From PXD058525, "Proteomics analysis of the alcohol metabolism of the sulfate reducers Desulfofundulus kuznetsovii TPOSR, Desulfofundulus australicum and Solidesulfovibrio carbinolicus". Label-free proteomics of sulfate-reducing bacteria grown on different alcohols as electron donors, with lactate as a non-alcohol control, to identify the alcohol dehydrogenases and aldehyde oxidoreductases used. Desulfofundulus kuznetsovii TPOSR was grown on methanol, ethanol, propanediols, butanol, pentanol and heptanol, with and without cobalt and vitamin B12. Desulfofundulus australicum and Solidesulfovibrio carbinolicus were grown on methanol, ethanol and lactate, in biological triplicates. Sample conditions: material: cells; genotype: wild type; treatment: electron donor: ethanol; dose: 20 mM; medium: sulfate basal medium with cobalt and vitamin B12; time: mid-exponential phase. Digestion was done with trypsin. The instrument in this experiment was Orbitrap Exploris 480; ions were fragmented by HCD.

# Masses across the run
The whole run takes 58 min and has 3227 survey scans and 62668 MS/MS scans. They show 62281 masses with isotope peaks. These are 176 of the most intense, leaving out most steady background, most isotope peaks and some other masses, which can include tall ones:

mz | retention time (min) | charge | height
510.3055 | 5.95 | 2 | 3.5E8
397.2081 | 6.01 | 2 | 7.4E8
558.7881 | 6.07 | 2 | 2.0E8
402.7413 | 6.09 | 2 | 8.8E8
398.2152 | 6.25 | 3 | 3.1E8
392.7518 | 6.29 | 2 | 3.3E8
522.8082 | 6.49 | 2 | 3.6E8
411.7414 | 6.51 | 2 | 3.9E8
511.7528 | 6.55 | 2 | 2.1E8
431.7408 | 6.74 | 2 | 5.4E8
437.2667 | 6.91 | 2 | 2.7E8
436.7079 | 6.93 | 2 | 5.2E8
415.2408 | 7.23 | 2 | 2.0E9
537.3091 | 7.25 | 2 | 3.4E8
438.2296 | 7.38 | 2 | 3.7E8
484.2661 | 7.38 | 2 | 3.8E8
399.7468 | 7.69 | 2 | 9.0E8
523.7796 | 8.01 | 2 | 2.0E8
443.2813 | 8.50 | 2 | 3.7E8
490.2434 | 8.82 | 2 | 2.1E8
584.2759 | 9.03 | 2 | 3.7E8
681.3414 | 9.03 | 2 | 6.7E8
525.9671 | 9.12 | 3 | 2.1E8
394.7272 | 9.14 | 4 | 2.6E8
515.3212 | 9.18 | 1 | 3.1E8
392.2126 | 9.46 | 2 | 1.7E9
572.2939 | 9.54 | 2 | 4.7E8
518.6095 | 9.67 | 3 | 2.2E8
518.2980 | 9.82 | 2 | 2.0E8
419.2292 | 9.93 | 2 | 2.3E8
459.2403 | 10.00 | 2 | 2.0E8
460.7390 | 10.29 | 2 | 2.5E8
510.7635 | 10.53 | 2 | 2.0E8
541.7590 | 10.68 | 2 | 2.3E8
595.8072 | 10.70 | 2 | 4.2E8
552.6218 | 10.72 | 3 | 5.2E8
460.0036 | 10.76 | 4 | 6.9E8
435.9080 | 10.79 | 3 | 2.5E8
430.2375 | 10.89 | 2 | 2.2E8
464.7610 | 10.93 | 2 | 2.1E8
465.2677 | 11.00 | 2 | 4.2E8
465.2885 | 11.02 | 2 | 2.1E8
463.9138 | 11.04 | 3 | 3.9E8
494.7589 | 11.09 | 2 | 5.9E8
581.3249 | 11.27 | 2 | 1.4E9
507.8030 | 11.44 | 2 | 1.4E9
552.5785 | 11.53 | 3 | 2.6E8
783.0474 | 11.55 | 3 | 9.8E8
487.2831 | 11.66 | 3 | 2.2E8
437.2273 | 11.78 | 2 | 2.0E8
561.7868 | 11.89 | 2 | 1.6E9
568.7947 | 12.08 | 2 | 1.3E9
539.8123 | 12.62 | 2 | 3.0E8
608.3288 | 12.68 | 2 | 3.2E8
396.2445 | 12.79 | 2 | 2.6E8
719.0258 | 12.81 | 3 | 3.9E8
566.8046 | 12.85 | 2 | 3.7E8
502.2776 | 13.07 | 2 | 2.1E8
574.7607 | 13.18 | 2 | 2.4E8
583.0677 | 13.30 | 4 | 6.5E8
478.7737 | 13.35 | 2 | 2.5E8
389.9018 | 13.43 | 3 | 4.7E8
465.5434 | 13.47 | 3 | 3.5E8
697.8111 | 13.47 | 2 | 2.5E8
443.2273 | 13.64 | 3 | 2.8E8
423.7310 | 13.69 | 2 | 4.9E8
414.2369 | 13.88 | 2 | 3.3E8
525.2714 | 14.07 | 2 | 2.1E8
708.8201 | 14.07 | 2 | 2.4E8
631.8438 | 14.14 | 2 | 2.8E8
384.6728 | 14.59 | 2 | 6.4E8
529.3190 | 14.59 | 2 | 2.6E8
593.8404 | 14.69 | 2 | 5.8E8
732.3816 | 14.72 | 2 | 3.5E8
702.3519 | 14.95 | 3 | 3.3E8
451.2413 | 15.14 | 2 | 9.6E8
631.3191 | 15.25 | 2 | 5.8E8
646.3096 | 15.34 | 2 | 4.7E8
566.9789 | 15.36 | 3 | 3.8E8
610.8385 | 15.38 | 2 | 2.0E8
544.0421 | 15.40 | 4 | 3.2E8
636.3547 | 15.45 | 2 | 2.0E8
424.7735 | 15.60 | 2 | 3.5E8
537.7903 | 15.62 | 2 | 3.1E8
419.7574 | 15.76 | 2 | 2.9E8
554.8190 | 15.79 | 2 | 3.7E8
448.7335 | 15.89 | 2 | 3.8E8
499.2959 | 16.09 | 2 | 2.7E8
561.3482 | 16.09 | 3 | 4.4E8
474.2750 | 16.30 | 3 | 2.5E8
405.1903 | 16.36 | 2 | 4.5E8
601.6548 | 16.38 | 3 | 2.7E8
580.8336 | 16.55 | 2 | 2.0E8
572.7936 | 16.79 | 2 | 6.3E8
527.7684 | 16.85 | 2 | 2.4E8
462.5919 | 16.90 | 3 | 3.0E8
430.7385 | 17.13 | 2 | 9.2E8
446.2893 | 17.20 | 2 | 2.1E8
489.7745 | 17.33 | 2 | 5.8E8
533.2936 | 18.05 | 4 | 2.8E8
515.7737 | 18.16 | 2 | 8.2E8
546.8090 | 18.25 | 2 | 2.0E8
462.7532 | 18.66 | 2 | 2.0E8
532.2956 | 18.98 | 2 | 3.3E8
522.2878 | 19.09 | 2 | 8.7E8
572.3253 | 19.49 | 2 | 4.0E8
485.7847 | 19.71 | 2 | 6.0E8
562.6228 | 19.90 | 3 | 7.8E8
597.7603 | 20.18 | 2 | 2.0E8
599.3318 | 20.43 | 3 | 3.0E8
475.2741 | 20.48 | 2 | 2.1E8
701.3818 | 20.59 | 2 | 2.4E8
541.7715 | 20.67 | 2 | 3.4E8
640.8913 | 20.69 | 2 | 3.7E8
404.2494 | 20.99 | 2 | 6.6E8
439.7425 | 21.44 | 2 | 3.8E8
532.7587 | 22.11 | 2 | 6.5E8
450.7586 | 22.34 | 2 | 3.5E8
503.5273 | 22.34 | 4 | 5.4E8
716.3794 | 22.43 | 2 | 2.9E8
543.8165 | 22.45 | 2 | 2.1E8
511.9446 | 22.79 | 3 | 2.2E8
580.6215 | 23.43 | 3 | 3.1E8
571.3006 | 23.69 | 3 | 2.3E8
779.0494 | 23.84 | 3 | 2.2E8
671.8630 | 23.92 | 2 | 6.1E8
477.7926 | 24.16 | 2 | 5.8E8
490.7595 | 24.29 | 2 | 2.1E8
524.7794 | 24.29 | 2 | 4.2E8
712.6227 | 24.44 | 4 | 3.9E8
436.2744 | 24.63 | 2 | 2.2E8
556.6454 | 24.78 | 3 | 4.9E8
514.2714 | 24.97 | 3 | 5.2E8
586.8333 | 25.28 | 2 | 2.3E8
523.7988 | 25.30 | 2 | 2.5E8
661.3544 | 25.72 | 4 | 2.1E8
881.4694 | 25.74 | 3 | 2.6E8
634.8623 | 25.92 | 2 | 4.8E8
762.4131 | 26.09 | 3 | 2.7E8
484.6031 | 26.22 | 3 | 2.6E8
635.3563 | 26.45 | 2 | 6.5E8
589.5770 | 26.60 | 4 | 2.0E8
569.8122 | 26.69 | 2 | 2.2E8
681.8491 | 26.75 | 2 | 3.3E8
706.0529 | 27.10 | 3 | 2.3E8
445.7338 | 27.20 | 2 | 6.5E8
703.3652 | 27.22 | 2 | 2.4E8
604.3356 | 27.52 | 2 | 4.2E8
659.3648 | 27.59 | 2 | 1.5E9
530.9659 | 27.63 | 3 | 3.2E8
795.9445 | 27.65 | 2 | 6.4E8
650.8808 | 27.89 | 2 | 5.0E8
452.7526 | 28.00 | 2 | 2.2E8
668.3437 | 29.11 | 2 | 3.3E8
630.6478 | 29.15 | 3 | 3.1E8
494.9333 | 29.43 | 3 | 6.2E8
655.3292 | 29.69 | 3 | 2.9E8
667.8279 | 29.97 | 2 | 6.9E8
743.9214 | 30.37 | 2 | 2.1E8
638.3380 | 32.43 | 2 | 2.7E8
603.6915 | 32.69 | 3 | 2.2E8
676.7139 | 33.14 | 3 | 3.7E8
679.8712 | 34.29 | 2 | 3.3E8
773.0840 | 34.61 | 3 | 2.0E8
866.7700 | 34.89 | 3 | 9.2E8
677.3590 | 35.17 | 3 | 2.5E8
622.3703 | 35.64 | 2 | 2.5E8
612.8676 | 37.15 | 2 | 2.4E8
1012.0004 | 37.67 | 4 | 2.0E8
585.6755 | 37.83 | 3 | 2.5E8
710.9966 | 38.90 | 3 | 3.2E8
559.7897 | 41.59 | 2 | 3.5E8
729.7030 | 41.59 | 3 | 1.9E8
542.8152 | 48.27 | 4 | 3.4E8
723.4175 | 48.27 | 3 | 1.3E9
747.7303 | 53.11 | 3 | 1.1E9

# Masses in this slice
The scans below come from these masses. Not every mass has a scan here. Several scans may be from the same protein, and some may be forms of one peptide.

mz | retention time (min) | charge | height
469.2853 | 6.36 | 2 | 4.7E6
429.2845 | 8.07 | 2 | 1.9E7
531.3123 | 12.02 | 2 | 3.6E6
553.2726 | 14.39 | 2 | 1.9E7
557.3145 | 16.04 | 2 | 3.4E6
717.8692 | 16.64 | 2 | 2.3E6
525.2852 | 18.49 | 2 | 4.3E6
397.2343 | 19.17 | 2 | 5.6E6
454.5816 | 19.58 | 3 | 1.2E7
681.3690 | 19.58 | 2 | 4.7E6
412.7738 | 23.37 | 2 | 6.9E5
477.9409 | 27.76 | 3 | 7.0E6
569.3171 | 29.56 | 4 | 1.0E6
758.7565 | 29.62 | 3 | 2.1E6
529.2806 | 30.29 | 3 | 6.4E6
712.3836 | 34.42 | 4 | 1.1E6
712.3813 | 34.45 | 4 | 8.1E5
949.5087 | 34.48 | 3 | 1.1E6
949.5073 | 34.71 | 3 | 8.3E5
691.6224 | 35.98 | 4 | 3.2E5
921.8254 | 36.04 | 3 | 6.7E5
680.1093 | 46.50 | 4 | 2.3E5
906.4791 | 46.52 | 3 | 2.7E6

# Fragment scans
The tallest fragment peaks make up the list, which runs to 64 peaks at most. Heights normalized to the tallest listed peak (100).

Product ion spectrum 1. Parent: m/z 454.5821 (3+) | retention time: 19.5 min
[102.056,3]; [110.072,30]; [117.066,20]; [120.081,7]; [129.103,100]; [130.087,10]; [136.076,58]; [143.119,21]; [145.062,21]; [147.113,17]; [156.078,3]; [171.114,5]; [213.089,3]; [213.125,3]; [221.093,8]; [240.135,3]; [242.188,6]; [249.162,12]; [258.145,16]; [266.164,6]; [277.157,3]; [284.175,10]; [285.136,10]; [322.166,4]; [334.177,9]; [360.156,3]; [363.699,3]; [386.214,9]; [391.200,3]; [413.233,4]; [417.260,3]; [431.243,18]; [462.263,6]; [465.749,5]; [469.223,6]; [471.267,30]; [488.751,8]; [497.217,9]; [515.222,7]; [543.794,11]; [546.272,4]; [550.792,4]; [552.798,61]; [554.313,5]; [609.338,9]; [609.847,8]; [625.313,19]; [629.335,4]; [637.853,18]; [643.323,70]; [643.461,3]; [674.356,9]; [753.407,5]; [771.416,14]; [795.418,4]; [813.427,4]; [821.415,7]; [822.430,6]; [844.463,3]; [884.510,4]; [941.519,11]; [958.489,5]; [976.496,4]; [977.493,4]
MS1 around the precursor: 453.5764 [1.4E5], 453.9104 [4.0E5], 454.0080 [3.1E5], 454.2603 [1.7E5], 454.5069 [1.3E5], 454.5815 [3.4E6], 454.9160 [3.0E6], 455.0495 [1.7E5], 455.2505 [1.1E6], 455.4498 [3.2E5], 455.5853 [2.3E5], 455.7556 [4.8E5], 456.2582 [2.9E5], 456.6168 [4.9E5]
Peaks accounted for: [(147.11, "y1+"), (284.18, "y2+"), (431.24, "y3+"), (546.27, "y4+"), (643.32, "y5+"), (322.17, "y5++"), (771.42, "y6+"), (386.21, "y6++"), (884.51, "y7+"), (941.52, "y8+"), (471.27, "y8++"), (552.80, "y9++"), (609.34, "y10++"), (637.85, "y11++"), (145.06, "b2+"), (258.15, "b3+"), (129.10, "y1-H2O+"), (130.09, "y1-NH3+"), (266.16, "y2-H2O+"), (413.23, "y3-H2O+"), (625.31, "y5-H2O+"), (753.41, "y6-H2O+"), (462.26, "y8-H2O++"), (543.79, "y9-H2O++"), (629.34, "y11-NH3++"), (240.14, "b3-H2O+"), (117.07, "a2+"), (143.12, "GL-CO internal"), (171.11, "GL internal"), (213.09, "PD internal"), (221.09, "YG internal"), (242.19, "LK internal"), (249.16, "LY-CO internal"), (277.16, "LY internal"), (285.14, "FH internal"), (334.18, "GLY internal"), (360.16, "PDF internal"), (391.20, "GLYG internal"), (497.22, "PDFH internal"), (110.07, "imm H"), (120.08, "imm F"), (136.08, "imm Y")]
Assignment: SGLYGLKPDFHK [0.99]

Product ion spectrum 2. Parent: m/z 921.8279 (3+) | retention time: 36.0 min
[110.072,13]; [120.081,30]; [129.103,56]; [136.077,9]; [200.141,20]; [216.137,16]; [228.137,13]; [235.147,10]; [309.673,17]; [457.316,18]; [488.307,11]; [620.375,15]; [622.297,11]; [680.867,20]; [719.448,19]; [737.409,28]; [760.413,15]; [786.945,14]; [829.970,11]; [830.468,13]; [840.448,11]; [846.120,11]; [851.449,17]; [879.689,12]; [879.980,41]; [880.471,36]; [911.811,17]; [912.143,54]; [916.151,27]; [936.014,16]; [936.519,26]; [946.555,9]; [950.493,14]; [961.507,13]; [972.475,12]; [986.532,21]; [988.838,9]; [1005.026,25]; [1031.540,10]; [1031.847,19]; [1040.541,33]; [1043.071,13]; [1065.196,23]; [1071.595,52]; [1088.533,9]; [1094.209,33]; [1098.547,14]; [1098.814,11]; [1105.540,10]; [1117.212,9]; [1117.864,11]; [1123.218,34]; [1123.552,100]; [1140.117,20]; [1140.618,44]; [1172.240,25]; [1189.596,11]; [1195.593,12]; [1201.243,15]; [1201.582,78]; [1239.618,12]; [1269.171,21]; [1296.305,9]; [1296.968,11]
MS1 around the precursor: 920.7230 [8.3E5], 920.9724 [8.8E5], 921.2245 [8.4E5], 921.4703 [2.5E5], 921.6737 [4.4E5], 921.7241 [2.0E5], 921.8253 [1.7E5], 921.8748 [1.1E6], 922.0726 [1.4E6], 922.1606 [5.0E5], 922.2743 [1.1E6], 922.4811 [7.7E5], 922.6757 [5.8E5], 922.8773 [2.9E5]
Peaks accounted for: [(946.56, "y8+"), (829.97, "y14++"), (936.01, "y16++"), (986.53, "y17++"), (1043.07, "y18++"), (1071.60, "y19++"), (1140.12, "y20++"), (846.12, "y22+++"), (228.14, "b2+"), (622.30, "b5+"), (1105.54, "b10+"), (972.48, "b9-H2O+"), (1201.58, "b11-H2O+"), (200.14, "a2+"), (916.15, "prec-NH3+++"), (110.07, "imm H"), (830.47, "y14++ isotope"), (936.52, "y16++ isotope"), (1140.62, "y20++ isotope")]
Assignment: NIEQHGLTPDNIRLTDEAMLTIIR [0.90]

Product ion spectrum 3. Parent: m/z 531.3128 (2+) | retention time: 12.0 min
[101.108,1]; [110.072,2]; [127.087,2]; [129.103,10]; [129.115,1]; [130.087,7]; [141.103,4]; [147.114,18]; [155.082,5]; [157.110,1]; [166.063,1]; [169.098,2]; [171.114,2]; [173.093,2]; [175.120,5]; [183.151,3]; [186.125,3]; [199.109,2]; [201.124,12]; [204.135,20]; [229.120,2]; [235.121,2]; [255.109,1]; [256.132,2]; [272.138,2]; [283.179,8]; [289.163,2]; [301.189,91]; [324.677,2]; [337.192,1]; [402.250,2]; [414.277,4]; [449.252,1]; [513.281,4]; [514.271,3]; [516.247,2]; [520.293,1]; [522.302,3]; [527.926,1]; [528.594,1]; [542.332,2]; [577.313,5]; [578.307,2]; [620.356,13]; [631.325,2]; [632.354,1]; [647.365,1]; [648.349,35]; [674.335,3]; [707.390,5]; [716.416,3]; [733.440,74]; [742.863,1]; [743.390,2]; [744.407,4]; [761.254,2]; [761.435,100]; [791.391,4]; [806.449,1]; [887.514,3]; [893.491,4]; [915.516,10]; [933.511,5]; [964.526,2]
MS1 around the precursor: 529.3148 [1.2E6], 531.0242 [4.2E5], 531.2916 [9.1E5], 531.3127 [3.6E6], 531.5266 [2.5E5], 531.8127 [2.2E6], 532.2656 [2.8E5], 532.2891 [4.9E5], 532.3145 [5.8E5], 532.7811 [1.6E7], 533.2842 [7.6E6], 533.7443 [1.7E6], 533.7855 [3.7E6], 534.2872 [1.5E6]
Peaks accounted for: [(147.11, "y1+"), (204.14, "y2+"), (301.19, "y3+"), (414.28, "y4+"), (542.33, "y6+"), (520.29, "b4+"), (577.31, "b5+"), (289.16, "b5++"), (648.35, "b6+"), (324.68, "b6++"), (761.44, "b7+"), (915.52, "b9+"), (129.10, "y1-H2O+"), (130.09, "y1-NH3+"), (186.13, "y2-H2O+"), (283.18, "y3-H2O+"), (887.51, "y9-H2O+"), (631.33, "b6-NH3+"), (744.41, "b7-NH3+"), (449.25, "b9-H2O++"), (129.12, "a1+"), (620.36, "a6+"), (733.44, "a7+"), (522.30, "prec-H2O++"), (127.09, "PG-CO internal"), (155.08, "PG internal"), (101.11, "imm K")]
Assignment: RTYVGALPGK [0.99]

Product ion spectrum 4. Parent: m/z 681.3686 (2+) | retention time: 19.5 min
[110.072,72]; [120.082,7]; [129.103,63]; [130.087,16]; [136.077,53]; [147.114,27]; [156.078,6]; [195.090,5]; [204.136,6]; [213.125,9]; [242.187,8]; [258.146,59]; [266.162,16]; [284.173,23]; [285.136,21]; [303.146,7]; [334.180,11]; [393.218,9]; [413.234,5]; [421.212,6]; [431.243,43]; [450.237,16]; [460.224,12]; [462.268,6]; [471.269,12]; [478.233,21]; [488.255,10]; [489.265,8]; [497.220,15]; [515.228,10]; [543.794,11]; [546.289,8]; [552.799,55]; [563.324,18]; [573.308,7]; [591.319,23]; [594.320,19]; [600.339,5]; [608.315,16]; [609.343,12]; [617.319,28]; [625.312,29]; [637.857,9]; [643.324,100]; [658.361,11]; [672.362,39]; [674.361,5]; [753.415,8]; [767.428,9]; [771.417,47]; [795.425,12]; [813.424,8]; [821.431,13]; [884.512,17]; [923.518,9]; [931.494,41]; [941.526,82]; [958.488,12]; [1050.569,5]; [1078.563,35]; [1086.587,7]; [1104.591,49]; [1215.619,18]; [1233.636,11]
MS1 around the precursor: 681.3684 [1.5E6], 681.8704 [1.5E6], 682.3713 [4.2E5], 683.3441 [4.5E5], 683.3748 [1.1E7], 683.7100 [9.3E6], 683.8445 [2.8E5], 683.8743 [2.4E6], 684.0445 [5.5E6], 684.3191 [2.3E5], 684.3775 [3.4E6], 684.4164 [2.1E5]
Same neutral mass as scan 1, in a different charge state and at about the same time. Recurring here: that scan's y5+, y6+, y7+, y8+, y8++, y9++, y10++ and y11++.
Peaks accounted for: [(147.11, "y1+"), (284.17, "y2+"), (431.24, "y3+"), (643.32, "y5+"), (771.42, "y6+"), (884.51, "y7+"), (941.53, "y8+"), (471.27, "y8++"), (1104.59, "y9+"), (552.80, "y9++"), (609.34, "y10++"), (637.86, "y11++"), (258.15, "b3+"), (421.21, "b4+"), (478.23, "b5+"), (591.32, "b6+"), (931.49, "b9+"), (1078.56, "b10+"), (1215.62, "b11+"), (608.32, "b11++"), (129.10, "y1-H2O+"), (130.09, "y1-NH3+"), (266.16, "y2-H2O+"), (413.23, "y3-H2O+"), (625.31, "y5-H2O+"), (753.42, "y6-H2O+"), (923.52, "y8-H2O+"), (1086.59, "y9-H2O+"), (543.79, "y9-H2O++"), (600.34, "y10-H2O++"), (460.22, "b5-H2O+"), (573.31, "b6-H2O+"), (393.22, "a4+"), (450.24, "a5+"), (563.32, "a6+"), (1050.57, "a10+"), (672.36, "prec-H2O++"), (242.19, "LK internal"), (285.14, "FH internal"), (334.18, "GLY internal"), (488.26, "KPDF internal"), (497.22, "PDFH internal"), (110.07, "imm H"), (120.08, "imm F"), (136.08, "imm Y")]
Assignment: SGLYGLKPDFHK [0.99]

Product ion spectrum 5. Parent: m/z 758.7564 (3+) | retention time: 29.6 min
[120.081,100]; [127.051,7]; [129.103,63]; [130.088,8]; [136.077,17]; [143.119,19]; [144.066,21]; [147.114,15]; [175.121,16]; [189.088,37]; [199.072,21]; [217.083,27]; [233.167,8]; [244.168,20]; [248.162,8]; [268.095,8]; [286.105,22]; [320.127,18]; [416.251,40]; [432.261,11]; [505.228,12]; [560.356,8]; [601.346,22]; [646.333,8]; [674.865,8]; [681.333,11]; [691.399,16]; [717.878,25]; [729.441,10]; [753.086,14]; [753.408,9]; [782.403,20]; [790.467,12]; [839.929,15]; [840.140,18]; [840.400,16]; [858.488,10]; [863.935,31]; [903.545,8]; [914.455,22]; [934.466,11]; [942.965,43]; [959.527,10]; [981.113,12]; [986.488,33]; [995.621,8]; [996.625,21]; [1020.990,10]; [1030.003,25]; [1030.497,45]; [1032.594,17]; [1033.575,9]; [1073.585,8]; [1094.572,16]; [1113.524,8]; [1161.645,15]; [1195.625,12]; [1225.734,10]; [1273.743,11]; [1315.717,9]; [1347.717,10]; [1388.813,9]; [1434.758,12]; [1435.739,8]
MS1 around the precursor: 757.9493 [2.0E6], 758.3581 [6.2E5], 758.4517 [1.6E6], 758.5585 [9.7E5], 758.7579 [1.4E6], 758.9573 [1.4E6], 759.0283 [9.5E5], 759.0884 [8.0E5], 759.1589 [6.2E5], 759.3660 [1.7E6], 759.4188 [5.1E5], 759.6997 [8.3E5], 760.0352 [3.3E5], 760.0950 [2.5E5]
Peaks accounted for: [(175.12, "y1+"), (601.35, "y6+"), (729.44, "y7+"), (858.49, "y8+"), (959.53, "y9+"), (1073.59, "b9+"), (1315.72, "b11+"), (1347.72, "y12-NH3+"), (753.09, "prec-NH3+++"), (136.08, "imm Y")]
Assignment: MEIIRIPGYLETEKAQIGGR [0.90]
Likely co-fragmented peptide: DTSSGTYESWEELVMKKER, charge 3, m/z 759.03; its peaks: b2+ 217.08, y3+ 432.26, y4+ 560.36, y5+ 691.40, y6+ 790.47, y7+ 903.55, y8+ 1032.59, y9+ 1161.65, y11+ 1434.76

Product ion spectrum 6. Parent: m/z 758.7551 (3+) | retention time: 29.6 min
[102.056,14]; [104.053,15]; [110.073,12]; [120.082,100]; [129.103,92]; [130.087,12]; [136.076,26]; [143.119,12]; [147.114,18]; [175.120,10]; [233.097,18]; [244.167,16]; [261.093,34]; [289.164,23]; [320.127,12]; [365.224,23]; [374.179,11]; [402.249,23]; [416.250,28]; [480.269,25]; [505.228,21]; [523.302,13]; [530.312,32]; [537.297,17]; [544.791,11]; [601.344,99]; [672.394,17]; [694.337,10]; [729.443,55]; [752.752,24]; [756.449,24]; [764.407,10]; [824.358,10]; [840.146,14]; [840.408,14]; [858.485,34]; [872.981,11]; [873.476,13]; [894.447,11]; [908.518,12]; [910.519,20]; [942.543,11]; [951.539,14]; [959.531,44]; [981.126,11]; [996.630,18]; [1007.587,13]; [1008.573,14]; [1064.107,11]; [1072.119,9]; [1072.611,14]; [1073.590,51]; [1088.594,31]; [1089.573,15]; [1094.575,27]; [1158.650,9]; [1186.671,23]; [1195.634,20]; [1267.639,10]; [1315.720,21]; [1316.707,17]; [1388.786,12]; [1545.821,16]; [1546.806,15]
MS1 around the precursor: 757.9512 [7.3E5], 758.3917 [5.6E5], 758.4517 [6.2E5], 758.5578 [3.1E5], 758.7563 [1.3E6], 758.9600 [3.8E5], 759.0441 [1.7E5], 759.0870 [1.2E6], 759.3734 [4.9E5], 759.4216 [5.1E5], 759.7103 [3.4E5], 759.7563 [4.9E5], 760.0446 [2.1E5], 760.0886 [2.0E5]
Same precursor as scan 5 and at about the same time. The peaks in common include scan 5's b9+, b11+, y1+, y6+, y7+, y8+ and y9+.
Peaks accounted for: [(175.12, "y1+"), (289.16, "y3+"), (402.25, "y4+"), (530.31, "y5+"), (601.34, "y6+"), (729.44, "y7+"), (365.22, "y7++"), (858.49, "y8+"), (959.53, "y9+"), (480.27, "y9++"), (1088.59, "y10+"), (544.79, "y10++"), (1007.59, "y18++"), (1072.12, "y19++"), (261.09, "b2+"), (374.18, "b3+"), (756.45, "b6+"), (910.52, "b8+"), (1073.59, "b9+"), (537.30, "b9++"), (1186.67, "b10+"), (1315.72, "b11+"), (1545.82, "b13+"), (872.98, "b15++"), (942.54, "y17-NH3++"), (764.41, "b13-H2O++"), (233.10, "a2+"), (752.75, "prec-H2O+++"), (102.06, "imm E"), (104.05, "imm M"), (136.08, "imm Y"), (873.48, "b15++ isotope"), (1072.61, "y19++ isotope")]
Assignment: MEIIRIPGYLETEKAQIGGR [0.99]

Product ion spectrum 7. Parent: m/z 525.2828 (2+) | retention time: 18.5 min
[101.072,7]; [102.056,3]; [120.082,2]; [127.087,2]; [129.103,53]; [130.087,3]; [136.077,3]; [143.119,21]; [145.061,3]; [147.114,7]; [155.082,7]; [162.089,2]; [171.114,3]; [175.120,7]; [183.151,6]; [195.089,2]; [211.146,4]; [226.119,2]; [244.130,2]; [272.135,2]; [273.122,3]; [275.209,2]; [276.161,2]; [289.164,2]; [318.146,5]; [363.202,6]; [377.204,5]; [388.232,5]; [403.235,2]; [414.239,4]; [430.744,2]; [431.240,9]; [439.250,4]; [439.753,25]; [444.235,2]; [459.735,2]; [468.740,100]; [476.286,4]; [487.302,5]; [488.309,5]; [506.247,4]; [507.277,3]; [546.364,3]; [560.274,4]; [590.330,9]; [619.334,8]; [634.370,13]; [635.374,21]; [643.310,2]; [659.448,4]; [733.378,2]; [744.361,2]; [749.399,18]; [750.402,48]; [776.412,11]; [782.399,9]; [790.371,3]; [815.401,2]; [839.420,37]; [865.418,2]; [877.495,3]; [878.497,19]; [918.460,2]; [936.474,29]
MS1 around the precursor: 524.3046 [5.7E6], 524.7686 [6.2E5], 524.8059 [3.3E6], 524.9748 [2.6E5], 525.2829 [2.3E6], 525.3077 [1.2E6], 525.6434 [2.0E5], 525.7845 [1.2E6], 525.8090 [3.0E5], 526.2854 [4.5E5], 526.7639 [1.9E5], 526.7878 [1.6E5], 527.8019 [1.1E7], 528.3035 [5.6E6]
Peaks accounted for: [(147.11, "y1+"), (276.16, "y2+"), (377.20, "y3+"), (506.25, "y4+"), (619.33, "y5+"), (782.40, "y6+"), (839.42, "y7+"), (936.47, "y8+"), (468.74, "y8++"), (211.15, "b2+"), (129.10, "y1-H2O+"), (130.09, "y1-NH3+"), (918.46, "y8-H2O+"), (459.74, "y8-H2O++"), (183.15, "a2+"), (318.15, "PGY internal"), (560.27, "PGYLE internal"), (102.06, "imm E"), (136.08, "imm Y")]
Assignment: IPGYLETEK [0.99]
Likely co-fragmented peptide: GIKDFVVNR, charge 2, m/z 524.30; its peaks: b2+ 171.11, y1+ 175.12, y2+ 289.16, y3+ 388.23, b4+ 414.24, y4+ 487.30, y5+ 634.37, y6+ 749.40, y7+ 877.50

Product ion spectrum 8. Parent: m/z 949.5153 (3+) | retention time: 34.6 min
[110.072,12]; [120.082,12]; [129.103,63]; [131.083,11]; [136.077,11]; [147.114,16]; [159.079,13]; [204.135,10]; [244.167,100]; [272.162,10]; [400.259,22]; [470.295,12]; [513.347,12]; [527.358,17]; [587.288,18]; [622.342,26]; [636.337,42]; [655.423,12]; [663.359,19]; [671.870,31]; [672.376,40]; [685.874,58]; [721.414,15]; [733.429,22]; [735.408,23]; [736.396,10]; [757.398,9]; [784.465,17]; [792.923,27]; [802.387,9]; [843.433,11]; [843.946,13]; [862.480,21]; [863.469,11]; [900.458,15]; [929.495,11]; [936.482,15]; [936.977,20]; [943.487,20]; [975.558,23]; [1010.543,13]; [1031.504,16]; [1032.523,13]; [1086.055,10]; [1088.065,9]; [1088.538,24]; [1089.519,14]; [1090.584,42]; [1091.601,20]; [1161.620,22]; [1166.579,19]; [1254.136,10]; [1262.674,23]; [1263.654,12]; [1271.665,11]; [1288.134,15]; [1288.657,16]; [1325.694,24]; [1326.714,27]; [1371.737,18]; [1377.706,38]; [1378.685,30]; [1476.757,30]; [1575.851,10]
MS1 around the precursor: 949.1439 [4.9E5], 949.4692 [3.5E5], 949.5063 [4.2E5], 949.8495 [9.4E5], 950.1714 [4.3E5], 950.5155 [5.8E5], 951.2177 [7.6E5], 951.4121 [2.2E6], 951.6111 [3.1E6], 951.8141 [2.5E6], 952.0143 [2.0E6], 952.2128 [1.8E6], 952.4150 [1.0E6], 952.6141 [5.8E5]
Peaks accounted for: [(147.11, "y1+"), (244.17, "y2+"), (400.26, "y4+"), (513.35, "y5+"), (733.43, "y7+"), (862.48, "y8+"), (975.56, "y9+"), (1090.58, "y10+"), (1161.62, "y11+"), (1262.67, "y12+"), (1377.71, "y13+"), (1476.76, "y14+"), (1575.85, "y15+"), (470.30, "b4+"), (655.42, "b6+"), (784.47, "b7+"), (1010.54, "b9+"), (1271.67, "b12+"), (636.34, "b12++"), (685.87, "b13++"), (735.41, "b14++"), (792.92, "b15++"), (843.43, "b16++"), (936.48, "b18++"), (1086.06, "b21++"), (129.10, "y1-H2O+"), (943.49, "prec-H2O+++"), (587.29, "PEGGFV internal"), (120.08, "imm F"), (136.08, "imm Y"), (936.98, "b18++ isotope")]
Assignment: KLVEGKEPEGGFVVDTADLEGYLGVPK [0.90]

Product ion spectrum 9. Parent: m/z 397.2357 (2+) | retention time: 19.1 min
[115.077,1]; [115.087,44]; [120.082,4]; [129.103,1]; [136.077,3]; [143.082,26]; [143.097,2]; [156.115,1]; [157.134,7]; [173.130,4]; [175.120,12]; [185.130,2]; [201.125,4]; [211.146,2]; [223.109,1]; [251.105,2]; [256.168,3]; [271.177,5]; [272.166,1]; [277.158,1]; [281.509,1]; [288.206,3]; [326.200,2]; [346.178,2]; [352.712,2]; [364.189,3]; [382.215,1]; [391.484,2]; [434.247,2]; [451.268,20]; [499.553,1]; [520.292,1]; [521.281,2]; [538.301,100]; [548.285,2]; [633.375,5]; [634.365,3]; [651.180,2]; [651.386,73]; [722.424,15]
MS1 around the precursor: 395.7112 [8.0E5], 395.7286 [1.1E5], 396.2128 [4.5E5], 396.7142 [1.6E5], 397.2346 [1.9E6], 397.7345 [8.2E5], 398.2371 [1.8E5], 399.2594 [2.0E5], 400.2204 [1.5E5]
Peaks accounted for: [(175.12, "y1+"), (288.21, "y2+"), (451.27, "y3+"), (538.30, "y4+"), (651.39, "y5+"), (326.20, "y5++"), (722.42, "y6+"), (143.08, "b2+"), (256.17, "b3+"), (271.18, "y2-NH3+"), (434.25, "y3-NH3+"), (520.29, "y4-H2O+"), (633.38, "y5-H2O+"), (634.37, "y5-NH3+"), (352.71, "y6-H2O++"), (115.09, "a2+"), (157.13, "AL-CO internal"), (173.13, "LS-CO internal"), (185.13, "AL internal"), (201.13, "LS internal"), (223.11, "SY-CO internal"), (251.11, "SY internal"), (277.16, "YL internal"), (346.18, "LSY-H2O internal"), (364.19, "LSY internal"), (136.08, "imm Y")]
Assignment: AALSYLR [0.99]

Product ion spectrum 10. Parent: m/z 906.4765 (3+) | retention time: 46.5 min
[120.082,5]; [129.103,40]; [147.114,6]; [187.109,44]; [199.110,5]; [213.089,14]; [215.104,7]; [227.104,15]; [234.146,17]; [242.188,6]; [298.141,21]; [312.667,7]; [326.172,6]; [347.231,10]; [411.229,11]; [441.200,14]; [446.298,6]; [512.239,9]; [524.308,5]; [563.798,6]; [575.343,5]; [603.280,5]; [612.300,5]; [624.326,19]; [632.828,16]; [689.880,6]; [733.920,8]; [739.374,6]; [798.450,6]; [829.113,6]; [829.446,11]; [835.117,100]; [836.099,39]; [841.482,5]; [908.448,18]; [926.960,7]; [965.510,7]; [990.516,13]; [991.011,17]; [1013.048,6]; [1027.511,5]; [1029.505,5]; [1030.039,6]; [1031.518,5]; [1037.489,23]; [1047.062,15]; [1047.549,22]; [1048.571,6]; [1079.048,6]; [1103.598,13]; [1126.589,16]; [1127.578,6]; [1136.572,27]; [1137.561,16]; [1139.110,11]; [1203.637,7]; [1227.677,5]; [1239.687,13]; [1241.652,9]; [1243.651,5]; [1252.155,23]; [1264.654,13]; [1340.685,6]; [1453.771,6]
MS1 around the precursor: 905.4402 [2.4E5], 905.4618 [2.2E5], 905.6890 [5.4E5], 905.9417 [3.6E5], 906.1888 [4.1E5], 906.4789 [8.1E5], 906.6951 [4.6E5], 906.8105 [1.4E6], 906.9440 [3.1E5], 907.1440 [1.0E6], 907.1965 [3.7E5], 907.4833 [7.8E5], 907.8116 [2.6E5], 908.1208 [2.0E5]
Peaks accounted for: [(147.11, "y1+"), (234.15, "y2+"), (347.23, "y3+"), (446.30, "y4+"), (575.34, "y5+"), (908.45, "y8+"), (1037.49, "y9+"), (1136.57, "y10+"), (1264.65, "y11+"), (632.83, "y11++"), (990.52, "y17++"), (1047.06, "y18++"), (1103.60, "y19++"), (1139.11, "y20++"), (1203.64, "y21++"), (1252.16, "y22++"), (835.12, "y22+++"), (215.10, "b2+"), (441.20, "b4+"), (512.24, "b5+"), (1340.69, "b12+"), (1453.77, "b13+"), (129.10, "y1-H2O+"), (624.33, "y11-NH3++"), (1243.65, "y22-NH3++"), (612.30, "b11-H2O++"), (187.11, "a2+"), (298.14, "PEA internal"), (326.17, "VPE internal"), (411.23, "PEAI internal"), (524.31, "PEAIL internal"), (991.01, "y17++ isotope")]
Assignment: DVPEAILKDMEVIKVESMDEVLSK [0.99]

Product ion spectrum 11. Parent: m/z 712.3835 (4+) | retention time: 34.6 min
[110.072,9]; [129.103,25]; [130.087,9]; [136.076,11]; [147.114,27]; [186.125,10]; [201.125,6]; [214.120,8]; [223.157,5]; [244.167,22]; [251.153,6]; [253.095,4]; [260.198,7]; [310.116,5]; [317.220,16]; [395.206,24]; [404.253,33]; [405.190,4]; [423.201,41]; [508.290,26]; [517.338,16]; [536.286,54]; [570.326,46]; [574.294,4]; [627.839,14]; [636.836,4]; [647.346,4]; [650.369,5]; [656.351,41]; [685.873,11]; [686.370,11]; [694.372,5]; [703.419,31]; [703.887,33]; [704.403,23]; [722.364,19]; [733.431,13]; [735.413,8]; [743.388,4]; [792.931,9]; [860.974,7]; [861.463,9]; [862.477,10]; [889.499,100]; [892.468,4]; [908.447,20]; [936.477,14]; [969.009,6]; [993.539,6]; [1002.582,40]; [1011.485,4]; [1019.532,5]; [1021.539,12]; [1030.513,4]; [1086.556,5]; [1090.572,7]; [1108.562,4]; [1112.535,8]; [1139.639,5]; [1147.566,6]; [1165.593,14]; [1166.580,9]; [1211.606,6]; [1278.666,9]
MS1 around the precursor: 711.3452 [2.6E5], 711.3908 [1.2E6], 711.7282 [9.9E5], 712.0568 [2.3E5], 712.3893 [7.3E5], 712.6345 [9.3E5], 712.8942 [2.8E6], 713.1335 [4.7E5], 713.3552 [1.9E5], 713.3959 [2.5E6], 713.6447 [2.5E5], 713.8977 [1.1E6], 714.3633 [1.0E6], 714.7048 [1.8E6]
The same neutral mass as scan 8, at another charge and at about the same time. Recurring here: that scan's b14++, b15++, b18++, y1+, y2+, y7+, y8+ and y10+.
Peaks accounted for: [(147.11, "y1+"), (244.17, "y2+"), (733.43, "y7+"), (862.48, "y8+"), (1090.57, "y10+"), (685.87, "b13++"), (735.41, "b14++"), (792.93, "b15++"), (936.48, "b18++"), (129.10, "y1-H2O+"), (130.09, "y1-NH3+"), (993.54, "b9-NH3+"), (136.08, "imm Y"), (686.37, "b13++ isotope")]
Assignment: KLVEGKEPEGGFVVDTADLEGYLGVPK [0.90]

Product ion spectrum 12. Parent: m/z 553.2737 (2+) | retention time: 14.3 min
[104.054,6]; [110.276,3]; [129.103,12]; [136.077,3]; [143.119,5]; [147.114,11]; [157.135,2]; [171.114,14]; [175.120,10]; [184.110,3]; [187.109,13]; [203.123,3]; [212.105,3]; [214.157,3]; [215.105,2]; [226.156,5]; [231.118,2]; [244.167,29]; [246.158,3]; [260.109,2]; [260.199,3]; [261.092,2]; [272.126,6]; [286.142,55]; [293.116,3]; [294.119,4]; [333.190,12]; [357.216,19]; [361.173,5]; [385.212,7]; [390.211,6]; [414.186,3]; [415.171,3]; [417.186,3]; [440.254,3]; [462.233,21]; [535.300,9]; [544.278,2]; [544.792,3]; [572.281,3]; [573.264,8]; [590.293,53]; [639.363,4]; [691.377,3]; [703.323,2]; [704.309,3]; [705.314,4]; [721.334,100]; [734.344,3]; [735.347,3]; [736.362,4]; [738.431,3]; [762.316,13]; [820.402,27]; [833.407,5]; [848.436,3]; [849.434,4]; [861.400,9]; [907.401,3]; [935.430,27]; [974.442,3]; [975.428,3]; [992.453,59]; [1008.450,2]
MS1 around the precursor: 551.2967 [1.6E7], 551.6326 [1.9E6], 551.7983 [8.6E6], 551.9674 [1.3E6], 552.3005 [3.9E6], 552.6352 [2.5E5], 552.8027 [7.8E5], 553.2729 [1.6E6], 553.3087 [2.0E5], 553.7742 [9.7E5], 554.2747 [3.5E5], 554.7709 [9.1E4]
Peaks accounted for: [(175.12, "y1+"), (246.16, "y2+"), (333.19, "y3+"), (462.23, "y4+"), (590.29, "y5+"), (721.33, "y6+"), (361.17, "y6++"), (820.40, "y7+"), (935.43, "y8+"), (992.45, "y9+"), (171.11, "b2+"), (286.14, "b3+"), (385.21, "b4+"), (572.28, "y5-H2O+"), (573.26, "y5-NH3+"), (703.32, "y6-H2O+"), (704.31, "y6-NH3+"), (974.44, "y9-H2O+"), (975.43, "y9-NH3+"), (143.12, "a2+"), (357.22, "a4+"), (187.11, "DV-CO internal"), (203.12, "VM-CO internal"), (215.11, "DV internal"), (231.12, "VM internal"), (260.11, "MQ internal"), (272.13, "GDV internal"), (104.05, "imm M")]
Assignment: LGDVMQESAR [0.99]

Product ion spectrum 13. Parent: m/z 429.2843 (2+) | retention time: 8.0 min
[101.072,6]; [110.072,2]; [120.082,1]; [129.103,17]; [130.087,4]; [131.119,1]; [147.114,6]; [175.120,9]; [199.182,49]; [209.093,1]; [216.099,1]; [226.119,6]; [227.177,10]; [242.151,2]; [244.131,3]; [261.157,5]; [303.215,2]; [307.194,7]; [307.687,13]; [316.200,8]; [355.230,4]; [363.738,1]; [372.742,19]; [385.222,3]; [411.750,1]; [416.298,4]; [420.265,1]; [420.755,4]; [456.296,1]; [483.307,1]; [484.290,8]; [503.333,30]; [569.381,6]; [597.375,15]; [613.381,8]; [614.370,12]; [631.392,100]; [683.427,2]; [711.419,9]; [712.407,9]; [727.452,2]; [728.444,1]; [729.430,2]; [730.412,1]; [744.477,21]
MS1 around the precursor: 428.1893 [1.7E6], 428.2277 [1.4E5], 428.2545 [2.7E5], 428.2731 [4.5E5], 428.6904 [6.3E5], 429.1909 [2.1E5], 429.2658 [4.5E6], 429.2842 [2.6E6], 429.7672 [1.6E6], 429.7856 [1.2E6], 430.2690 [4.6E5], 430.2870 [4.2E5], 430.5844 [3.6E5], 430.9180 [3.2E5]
Peaks accounted for: [(175.12, "y1+"), (303.22, "y2+"), (416.30, "y3+"), (503.33, "y4+"), (631.39, "y5+"), (316.20, "y5++"), (744.48, "y6+"), (372.74, "y6++"), (227.18, "b2+"), (613.38, "y5-H2O+"), (614.37, "y5-NH3+"), (307.19, "y5-H2O++"), (307.69, "y5-NH3++"), (727.45, "y6-NH3+"), (363.74, "y6-H2O++"), (199.18, "a2+"), (216.10, "QS internal"), (242.15, "IQ internal"), (101.07, "imm Q")]
Assignment: IIQSLKR [0.98]

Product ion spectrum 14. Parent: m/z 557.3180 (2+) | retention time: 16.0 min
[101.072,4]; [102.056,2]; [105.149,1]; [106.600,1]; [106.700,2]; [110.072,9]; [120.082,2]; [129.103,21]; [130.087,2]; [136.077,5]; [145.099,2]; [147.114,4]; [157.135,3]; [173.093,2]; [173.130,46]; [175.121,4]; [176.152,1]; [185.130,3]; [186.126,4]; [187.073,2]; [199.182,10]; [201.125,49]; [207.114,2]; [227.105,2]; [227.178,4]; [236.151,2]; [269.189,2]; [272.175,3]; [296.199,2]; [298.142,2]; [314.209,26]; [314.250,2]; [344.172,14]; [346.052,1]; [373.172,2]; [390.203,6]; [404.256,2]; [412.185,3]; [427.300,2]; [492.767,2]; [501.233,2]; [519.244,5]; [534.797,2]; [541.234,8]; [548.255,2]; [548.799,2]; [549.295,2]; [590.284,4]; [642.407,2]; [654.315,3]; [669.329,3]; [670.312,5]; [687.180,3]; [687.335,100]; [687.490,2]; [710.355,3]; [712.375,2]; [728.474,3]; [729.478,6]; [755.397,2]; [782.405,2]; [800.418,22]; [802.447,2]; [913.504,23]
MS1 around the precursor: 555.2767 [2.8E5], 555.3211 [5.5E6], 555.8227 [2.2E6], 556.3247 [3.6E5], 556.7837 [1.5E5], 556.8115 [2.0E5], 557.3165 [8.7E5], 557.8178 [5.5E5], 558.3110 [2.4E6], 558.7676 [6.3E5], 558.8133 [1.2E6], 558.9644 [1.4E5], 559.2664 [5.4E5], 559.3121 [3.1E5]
Peaks accounted for: [(147.11, "y1+"), (390.20, "y3+"), (519.24, "y4+"), (590.28, "y5+"), (687.34, "y6+"), (344.17, "y6++"), (800.42, "y7+"), (913.50, "y8+"), (201.13, "b2+"), (314.21, "b3+"), (427.30, "b4+"), (129.10, "y1-H2O+"), (130.09, "y1-NH3+"), (373.17, "y3-NH3+"), (501.23, "y4-H2O+"), (669.33, "y6-H2O+"), (670.31, "y6-NH3+"), (782.41, "y7-H2O+"), (296.20, "b3-H2O+"), (173.13, "a2+"), (548.80, "prec-NH3++"), (199.18, "II-CO internal"), (227.18, "II internal"), (298.14, "PAE internal"), (412.19, "PAEN internal"), (102.06, "imm E")]
Assignment: TVIIPAENEK [0.90]

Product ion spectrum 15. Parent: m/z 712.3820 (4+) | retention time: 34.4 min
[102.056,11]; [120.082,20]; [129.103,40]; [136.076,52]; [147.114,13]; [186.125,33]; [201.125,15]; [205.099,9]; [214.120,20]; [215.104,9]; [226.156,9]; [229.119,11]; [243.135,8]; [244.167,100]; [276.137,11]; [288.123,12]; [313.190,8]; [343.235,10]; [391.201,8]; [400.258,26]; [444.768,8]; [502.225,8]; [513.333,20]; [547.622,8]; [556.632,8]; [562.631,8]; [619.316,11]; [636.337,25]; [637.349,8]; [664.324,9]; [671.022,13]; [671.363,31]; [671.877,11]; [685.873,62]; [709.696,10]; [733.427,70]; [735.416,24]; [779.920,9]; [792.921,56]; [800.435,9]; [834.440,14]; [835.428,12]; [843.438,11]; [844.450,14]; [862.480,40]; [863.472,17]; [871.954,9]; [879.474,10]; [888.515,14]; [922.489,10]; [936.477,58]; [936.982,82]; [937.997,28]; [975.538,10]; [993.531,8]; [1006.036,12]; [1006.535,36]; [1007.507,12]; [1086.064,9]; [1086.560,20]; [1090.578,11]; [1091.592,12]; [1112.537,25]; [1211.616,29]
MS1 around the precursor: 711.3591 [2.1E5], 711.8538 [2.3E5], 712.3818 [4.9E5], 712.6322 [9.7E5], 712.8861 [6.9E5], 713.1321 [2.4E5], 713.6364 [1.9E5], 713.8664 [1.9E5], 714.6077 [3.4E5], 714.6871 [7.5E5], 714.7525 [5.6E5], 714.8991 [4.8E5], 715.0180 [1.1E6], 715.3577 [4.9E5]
Same precursor as scan 11 and at about the same time. The peaks in common include that scan's b14++, b15++, b18++, y1+, y2+, y7+, y8+ and y10+.
Peaks accounted for: [(147.11, "y1+"), (244.17, "y2+"), (343.24, "y3+"), (400.26, "y4+"), (513.33, "y5+"), (733.43, "y7+"), (862.48, "y8+"), (975.54, "y9+"), (1090.58, "y10+"), (636.34, "b12++"), (685.87, "b13++"), (735.42, "b14++"), (792.92, "b15++"), (843.44, "b16++"), (562.63, "b16+++"), (936.48, "b18++"), (1086.06, "b21++"), (835.43, "b24+++"), (129.10, "y1-H2O+"), (226.16, "y2-H2O+"), (844.45, "y8-H2O+"), (993.53, "b9-NH3+"), (834.44, "b16-H2O++"), (186.13, "GK internal"), (201.13, "VE-CO internal"), (205.10, "GF internal"), (215.10, "VD internal"), (229.12, "VE internal"), (243.14, "LE internal"), (288.12, "DTA internal"), (391.20, "GYLG internal"), (102.06, "imm E"), (120.08, "imm F"), (136.08, "imm Y"), (936.98, "b18++ isotope"), (1086.56, "b21++ isotope")]
Assignment: KLVEGKEPEGGFVVDTADLEGYLGVPK [0.99]

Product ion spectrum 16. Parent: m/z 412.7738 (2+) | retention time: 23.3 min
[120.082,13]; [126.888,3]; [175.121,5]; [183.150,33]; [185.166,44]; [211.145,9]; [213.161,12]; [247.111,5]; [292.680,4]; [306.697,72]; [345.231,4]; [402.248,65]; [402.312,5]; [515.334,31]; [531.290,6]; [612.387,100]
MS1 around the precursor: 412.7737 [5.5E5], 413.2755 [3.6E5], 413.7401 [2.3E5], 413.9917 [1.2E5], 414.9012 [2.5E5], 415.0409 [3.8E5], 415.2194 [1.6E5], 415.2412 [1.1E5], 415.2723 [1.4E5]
Peaks accounted for: [(175.12, "y1+"), (402.25, "y4+"), (515.33, "y5+"), (612.39, "y6+"), (306.70, "y6++"), (213.16, "b2+"), (185.17, "a2+"), (183.15, "LP-CO internal"), (211.15, "LP internal")]
Assignment: VLPIGGLR [0.99]

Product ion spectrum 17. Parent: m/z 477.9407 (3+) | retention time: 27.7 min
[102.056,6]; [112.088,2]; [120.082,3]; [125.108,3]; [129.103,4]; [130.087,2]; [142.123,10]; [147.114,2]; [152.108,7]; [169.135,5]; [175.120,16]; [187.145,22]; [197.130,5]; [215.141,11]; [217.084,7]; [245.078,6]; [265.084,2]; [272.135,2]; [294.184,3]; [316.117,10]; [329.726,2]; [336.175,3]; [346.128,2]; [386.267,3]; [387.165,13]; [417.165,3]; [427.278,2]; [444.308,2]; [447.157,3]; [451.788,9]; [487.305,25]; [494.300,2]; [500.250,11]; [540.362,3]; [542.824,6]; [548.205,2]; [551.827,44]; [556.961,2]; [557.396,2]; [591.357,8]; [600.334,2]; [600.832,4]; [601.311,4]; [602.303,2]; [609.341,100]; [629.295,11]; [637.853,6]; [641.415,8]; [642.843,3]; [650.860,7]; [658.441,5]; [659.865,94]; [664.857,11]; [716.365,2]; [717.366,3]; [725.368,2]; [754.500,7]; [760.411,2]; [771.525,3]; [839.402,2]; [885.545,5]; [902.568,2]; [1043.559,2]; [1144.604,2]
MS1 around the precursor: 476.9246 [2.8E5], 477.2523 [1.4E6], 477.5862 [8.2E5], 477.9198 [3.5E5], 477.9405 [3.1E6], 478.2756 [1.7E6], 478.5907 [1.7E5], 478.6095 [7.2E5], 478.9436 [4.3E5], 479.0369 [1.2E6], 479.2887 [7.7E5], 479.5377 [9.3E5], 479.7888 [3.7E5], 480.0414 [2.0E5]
Peaks accounted for: [(175.12, "y1+"), (444.31, "y3+"), (557.40, "y4+"), (658.44, "y5+"), (329.73, "y5++"), (771.53, "y6+"), (386.27, "y6++"), (902.57, "y7+"), (451.79, "y7++"), (487.31, "y8++"), (551.83, "y9++"), (609.34, "y10++"), (659.87, "y11++"), (215.14, "b2+"), (427.28, "y3-NH3+"), (540.36, "y4-NH3+"), (641.42, "y5-NH3+"), (754.50, "y6-NH3+"), (885.55, "y7-NH3+"), (542.82, "y9-H2O++"), (600.33, "y10-H2O++"), (600.83, "y10-NH3++"), (650.86, "y11-H2O++"), (197.13, "b2-H2O+"), (187.15, "a2+"), (217.08, "TD internal"), (245.08, "DE internal"), (316.12, "DEA internal"), (346.13, "TDE internal"), (417.17, "TDEA internal"), (447.16, "DEAM internal"), (102.06, "imm E"), (112.09, "imm R-NH3")]
Assignment: LTDEAMLTIIRR [0.99]

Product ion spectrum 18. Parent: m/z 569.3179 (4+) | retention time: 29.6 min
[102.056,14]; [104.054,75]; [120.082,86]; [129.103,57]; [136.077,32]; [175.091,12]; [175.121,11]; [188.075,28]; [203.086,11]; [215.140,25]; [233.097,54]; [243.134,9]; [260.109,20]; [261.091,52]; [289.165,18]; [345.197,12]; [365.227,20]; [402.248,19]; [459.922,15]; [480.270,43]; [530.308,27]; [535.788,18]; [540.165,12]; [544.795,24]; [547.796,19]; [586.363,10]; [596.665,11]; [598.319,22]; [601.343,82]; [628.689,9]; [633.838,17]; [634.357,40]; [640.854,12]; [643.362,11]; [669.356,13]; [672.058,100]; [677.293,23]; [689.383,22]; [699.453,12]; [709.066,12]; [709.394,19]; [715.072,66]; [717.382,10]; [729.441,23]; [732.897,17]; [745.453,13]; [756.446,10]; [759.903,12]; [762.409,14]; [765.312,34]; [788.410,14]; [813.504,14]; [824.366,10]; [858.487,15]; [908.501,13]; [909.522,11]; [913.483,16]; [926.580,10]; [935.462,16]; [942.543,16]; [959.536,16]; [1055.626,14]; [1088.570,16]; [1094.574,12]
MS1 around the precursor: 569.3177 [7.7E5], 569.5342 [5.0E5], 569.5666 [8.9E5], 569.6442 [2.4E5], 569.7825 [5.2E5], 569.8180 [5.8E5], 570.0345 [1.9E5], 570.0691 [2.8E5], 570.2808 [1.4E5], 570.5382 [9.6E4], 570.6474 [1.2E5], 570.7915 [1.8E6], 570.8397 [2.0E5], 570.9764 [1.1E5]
The same neutral mass as scan 6, in a different charge state and at about the same time. Recurring here: scan 6's y6+, y7+, y7++, y8+, y9+, y9++, y10+ and y10++.
Peaks accounted for: [(175.12, "y1+"), (289.17, "y3+"), (402.25, "y4+"), (530.31, "y5+"), (601.34, "y6+"), (729.44, "y7+"), (365.23, "y7++"), (858.49, "y8+"), (959.54, "y9+"), (480.27, "y9++"), (1088.57, "y10+"), (544.80, "y10++"), (759.90, "y14++"), (596.67, "y16+++"), (634.36, "y17+++"), (672.06, "y18+++"), (715.07, "y19+++"), (261.09, "b2+"), (643.36, "b5+"), (756.45, "b6+"), (535.79, "y10-H2O++"), (942.54, "y17-NH3++"), (233.10, "a2+"), (215.14, "EI-CO internal"), (243.13, "EI internal"), (102.06, "imm E"), (104.05, "imm M"), (136.08, "imm Y")]
Assignment: MEIIRIPGYLETEKAQIGGR [0.99]

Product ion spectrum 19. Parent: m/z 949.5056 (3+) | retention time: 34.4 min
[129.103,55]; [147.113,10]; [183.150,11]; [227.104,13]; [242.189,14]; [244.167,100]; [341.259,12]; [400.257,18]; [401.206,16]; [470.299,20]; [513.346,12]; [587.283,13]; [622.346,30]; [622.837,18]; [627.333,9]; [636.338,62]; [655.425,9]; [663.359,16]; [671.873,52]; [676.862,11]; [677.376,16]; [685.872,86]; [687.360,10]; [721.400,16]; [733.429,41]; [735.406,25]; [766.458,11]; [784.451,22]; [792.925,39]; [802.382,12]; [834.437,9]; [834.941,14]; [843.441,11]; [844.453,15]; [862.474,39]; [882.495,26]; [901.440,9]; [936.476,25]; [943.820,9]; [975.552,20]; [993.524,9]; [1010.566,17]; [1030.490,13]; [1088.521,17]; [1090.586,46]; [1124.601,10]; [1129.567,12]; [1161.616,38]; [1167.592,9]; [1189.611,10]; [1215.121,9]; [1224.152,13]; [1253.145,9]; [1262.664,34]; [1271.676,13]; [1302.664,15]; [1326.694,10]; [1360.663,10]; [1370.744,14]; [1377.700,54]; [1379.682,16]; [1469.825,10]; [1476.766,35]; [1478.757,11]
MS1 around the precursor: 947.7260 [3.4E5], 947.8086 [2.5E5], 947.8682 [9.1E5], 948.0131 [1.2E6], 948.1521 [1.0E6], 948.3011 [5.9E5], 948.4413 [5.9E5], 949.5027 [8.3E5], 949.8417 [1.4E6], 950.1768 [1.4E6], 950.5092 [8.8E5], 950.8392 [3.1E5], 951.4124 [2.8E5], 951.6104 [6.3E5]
The same neutral mass as scan 15, at another charge and at about the same time. The peaks in common include scan 15's y1+, y2+, y4+, y5+, y7+, y8+, y9+ and y10+.
Peaks accounted for: [(147.11, "y1+"), (244.17, "y2+"), (400.26, "y4+"), (513.35, "y5+"), (733.43, "y7+"), (862.47, "y8+"), (975.55, "y9+"), (1090.59, "y10+"), (1161.62, "y11+"), (1262.66, "y12+"), (1377.70, "y13+"), (1476.77, "y14+"), (242.19, "b2+"), (341.26, "b3+"), (470.30, "b4+"), (655.43, "b6+"), (784.45, "b7+"), (1010.57, "b9+"), (1124.60, "b11+"), (1271.68, "b12+"), (636.34, "b12++"), (1370.74, "b13+"), (685.87, "b13++"), (1469.83, "b14+"), (735.41, "b14++"), (792.93, "b15++"), (843.44, "b16++"), (936.48, "b18++"), (1167.59, "b22++"), (1224.15, "b23++"), (129.10, "y1-H2O+"), (844.45, "y8-H2O+"), (622.84, "y12-H2O++"), (1360.66, "y13-NH3+"), (766.46, "b7-H2O+"), (993.52, "b9-NH3+"), (627.33, "b12-H2O++"), (676.86, "b13-H2O++"), (834.44, "b16-H2O++"), (834.94, "b16-NH3++"), (1215.12, "b23-H2O++"), (943.82, "prec-NH3+++"), (227.10, "EP internal"), (401.21, "TADL internal"), (587.28, "PEGGFV internal")]
Assignment: KLVEGKEPEGGFVVDTADLEGYLGVPK [0.99]

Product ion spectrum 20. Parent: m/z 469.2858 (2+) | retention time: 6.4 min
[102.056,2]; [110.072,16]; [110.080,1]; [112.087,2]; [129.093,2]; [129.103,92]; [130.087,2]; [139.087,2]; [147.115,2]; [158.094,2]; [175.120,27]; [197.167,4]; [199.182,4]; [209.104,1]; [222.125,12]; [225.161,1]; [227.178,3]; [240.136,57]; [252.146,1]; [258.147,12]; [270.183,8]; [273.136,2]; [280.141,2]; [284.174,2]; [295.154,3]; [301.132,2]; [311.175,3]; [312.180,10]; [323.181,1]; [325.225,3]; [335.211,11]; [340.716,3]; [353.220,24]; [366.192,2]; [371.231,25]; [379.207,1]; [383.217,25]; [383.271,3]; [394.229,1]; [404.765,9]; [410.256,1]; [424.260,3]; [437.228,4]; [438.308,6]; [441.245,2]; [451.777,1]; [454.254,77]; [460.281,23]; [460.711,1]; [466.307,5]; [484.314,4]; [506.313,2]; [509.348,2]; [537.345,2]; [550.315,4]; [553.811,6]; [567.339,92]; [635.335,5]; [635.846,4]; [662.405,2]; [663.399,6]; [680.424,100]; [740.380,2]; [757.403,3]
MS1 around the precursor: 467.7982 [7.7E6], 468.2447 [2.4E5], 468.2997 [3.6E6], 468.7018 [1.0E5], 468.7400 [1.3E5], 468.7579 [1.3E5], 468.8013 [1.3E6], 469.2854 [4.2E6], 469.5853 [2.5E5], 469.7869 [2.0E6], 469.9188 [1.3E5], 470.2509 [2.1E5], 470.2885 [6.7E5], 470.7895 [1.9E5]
Peaks accounted for: [(175.12, "y1+"), (312.18, "y2+"), (383.22, "y3+"), (454.25, "y4+"), (567.34, "y5+"), (284.17, "y5++"), (680.42, "y6+"), (340.72, "y6++"), (404.77, "y7++"), (258.15, "b2+"), (371.23, "b3+"), (484.31, "b4+"), (158.09, "y1-NH3+"), (295.15, "y2-NH3+"), (366.19, "y3-NH3+"), (437.23, "y4-NH3+"), (550.32, "y5-NH3+"), (663.40, "y6-NH3+"), (240.14, "b2-H2O+"), (353.22, "b3-H2O+"), (466.31, "b4-H2O+"), (537.35, "b5-H2O+"), (102.06, "a1+"), (460.28, "prec-H2O++"), (199.18, "LL-CO internal"), (209.10, "AH internal"), (227.18, "LL internal"), (280.14, "AAH internal"), (110.07, "imm H"), (112.09, "imm R-NH3")]
Assignment: EKLLAAHR [0.99]

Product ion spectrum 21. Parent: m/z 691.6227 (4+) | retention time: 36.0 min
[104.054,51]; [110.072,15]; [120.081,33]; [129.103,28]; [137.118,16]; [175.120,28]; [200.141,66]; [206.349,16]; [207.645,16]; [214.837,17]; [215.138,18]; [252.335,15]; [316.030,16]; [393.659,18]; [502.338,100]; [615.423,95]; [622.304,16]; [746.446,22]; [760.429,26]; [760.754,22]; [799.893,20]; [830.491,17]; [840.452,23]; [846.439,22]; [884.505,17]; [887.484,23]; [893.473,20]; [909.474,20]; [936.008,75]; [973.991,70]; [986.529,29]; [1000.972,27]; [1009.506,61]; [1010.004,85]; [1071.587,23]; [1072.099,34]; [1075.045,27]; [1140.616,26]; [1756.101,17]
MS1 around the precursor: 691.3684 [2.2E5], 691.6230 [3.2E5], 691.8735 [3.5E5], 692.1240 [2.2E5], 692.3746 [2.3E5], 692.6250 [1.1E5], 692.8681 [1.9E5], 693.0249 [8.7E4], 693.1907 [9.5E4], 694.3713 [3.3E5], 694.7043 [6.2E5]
The same neutral mass as scan 2, in a different charge state and at about the same time. The peaks in common include scan 2's b5+, y16++, y17++ and y19++.
Peaks accounted for: [(175.12, "y1+"), (502.34, "y4+"), (615.42, "y5+"), (887.48, "y15++"), (936.01, "y16++"), (986.53, "y17++"), (1071.59, "y19++"), (760.43, "y20+++"), (622.30, "b5+"), (909.47, "b16++"), (973.99, "b17++"), (1009.51, "b18++"), (1075.05, "b19++"), (200.14, "a2+"), (215.14, "LT internal"), (104.05, "imm M"), (110.07, "imm H"), (1010.00, "b18++ isotope")]
Assignment: NIEQHGLTPDNIRLTDEAMLTIIR [0.90]

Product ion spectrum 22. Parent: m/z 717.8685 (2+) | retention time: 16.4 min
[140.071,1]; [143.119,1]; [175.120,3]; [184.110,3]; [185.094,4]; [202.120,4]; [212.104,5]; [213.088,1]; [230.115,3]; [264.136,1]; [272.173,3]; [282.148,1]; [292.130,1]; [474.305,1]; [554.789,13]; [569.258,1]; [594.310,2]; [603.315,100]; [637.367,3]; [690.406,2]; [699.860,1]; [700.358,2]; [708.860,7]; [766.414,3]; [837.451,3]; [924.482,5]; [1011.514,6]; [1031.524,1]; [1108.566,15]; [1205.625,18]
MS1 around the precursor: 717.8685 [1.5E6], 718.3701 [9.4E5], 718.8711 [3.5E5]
Peaks accounted for: [(175.12, "y1+"), (474.31, "y4+"), (637.37, "y5+"), (766.41, "y6+"), (837.45, "y7+"), (924.48, "y8+"), (1011.51, "y9+"), (1108.57, "y10+"), (554.79, "y10++"), (1205.63, "y11+"), (603.32, "y11++"), (230.12, "b2+"), (594.31, "y11-H2O++"), (212.10, "b2-H2O+"), (213.09, "b2-NH3+"), (202.12, "a2+"), (708.86, "prec-H2O++"), (185.09, "PS internal"), (264.14, "PPS-H2O internal"), (282.15, "PPS internal"), (569.26, "PPSSAE internal")]
Assignment: QTPPSSAEYTVVR [0.99]

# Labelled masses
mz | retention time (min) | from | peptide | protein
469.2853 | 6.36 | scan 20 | EKLLAAHR | lon
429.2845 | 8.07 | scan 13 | IIQSLKR | lon
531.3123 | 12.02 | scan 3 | RTYVGALPGK | lon
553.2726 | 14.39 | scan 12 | LGDVMQESAR | lon
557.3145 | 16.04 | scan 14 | TVIIPAENEK | lon
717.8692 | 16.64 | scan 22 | QTPPSSAEYTVVR | lon
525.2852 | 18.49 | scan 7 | IPGYLETEK | lon
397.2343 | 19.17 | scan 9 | AALSYLR | lon
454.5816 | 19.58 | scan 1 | SGLYGLKPDFHK | lon
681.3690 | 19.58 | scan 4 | SGLYGLKPDFHK | lon
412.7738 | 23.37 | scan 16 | VLPIGGLR | lon
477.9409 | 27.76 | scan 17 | LTDEAMLTIIRR | lon
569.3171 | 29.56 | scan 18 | MEIIRIPGYLETEKAQIGGR | lon
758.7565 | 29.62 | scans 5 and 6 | MEIIRIPGYLETEKAQIGGR | lon
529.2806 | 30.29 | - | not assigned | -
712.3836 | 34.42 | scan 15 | KLVEGKEPEGGFVVDTADLEGYLGVPK | lon
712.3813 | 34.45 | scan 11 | KLVEGKEPEGGFVVDTADLEGYLGVPK | lon
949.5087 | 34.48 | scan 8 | KLVEGKEPEGGFVVDTADLEGYLGVPK | lon
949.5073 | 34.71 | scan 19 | KLVEGKEPEGGFVVDTADLEGYLGVPK | lon
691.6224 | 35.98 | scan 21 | NIEQHGLTPDNIRLTDEAMLTIIR | lon
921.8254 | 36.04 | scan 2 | NIEQHGLTPDNIRLTDEAMLTIIR | lon
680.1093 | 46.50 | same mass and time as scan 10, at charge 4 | DVPEAILKDMEVIKVESMDEVLSK | lon
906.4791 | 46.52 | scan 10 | DVPEAILKDMEVIKVESMDEVLSK | lon

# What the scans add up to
- Scans 1, 2, 3, 4, 5, 6, 7, 8, 9, 10, 11, 12, 13, 14, 15, 16, 17, 18, 19, 20, 21 and 22: 15 peptides of Lon protease (lon, A0A4P6HRY7, Solidesulfovibrio carbinolicus). These scans cover residues 292-304, 408-424, 498-517, 523-547, 571-597, 644-660, 663-674, 727-742, 747-756 and 760-783 of its 819 residues.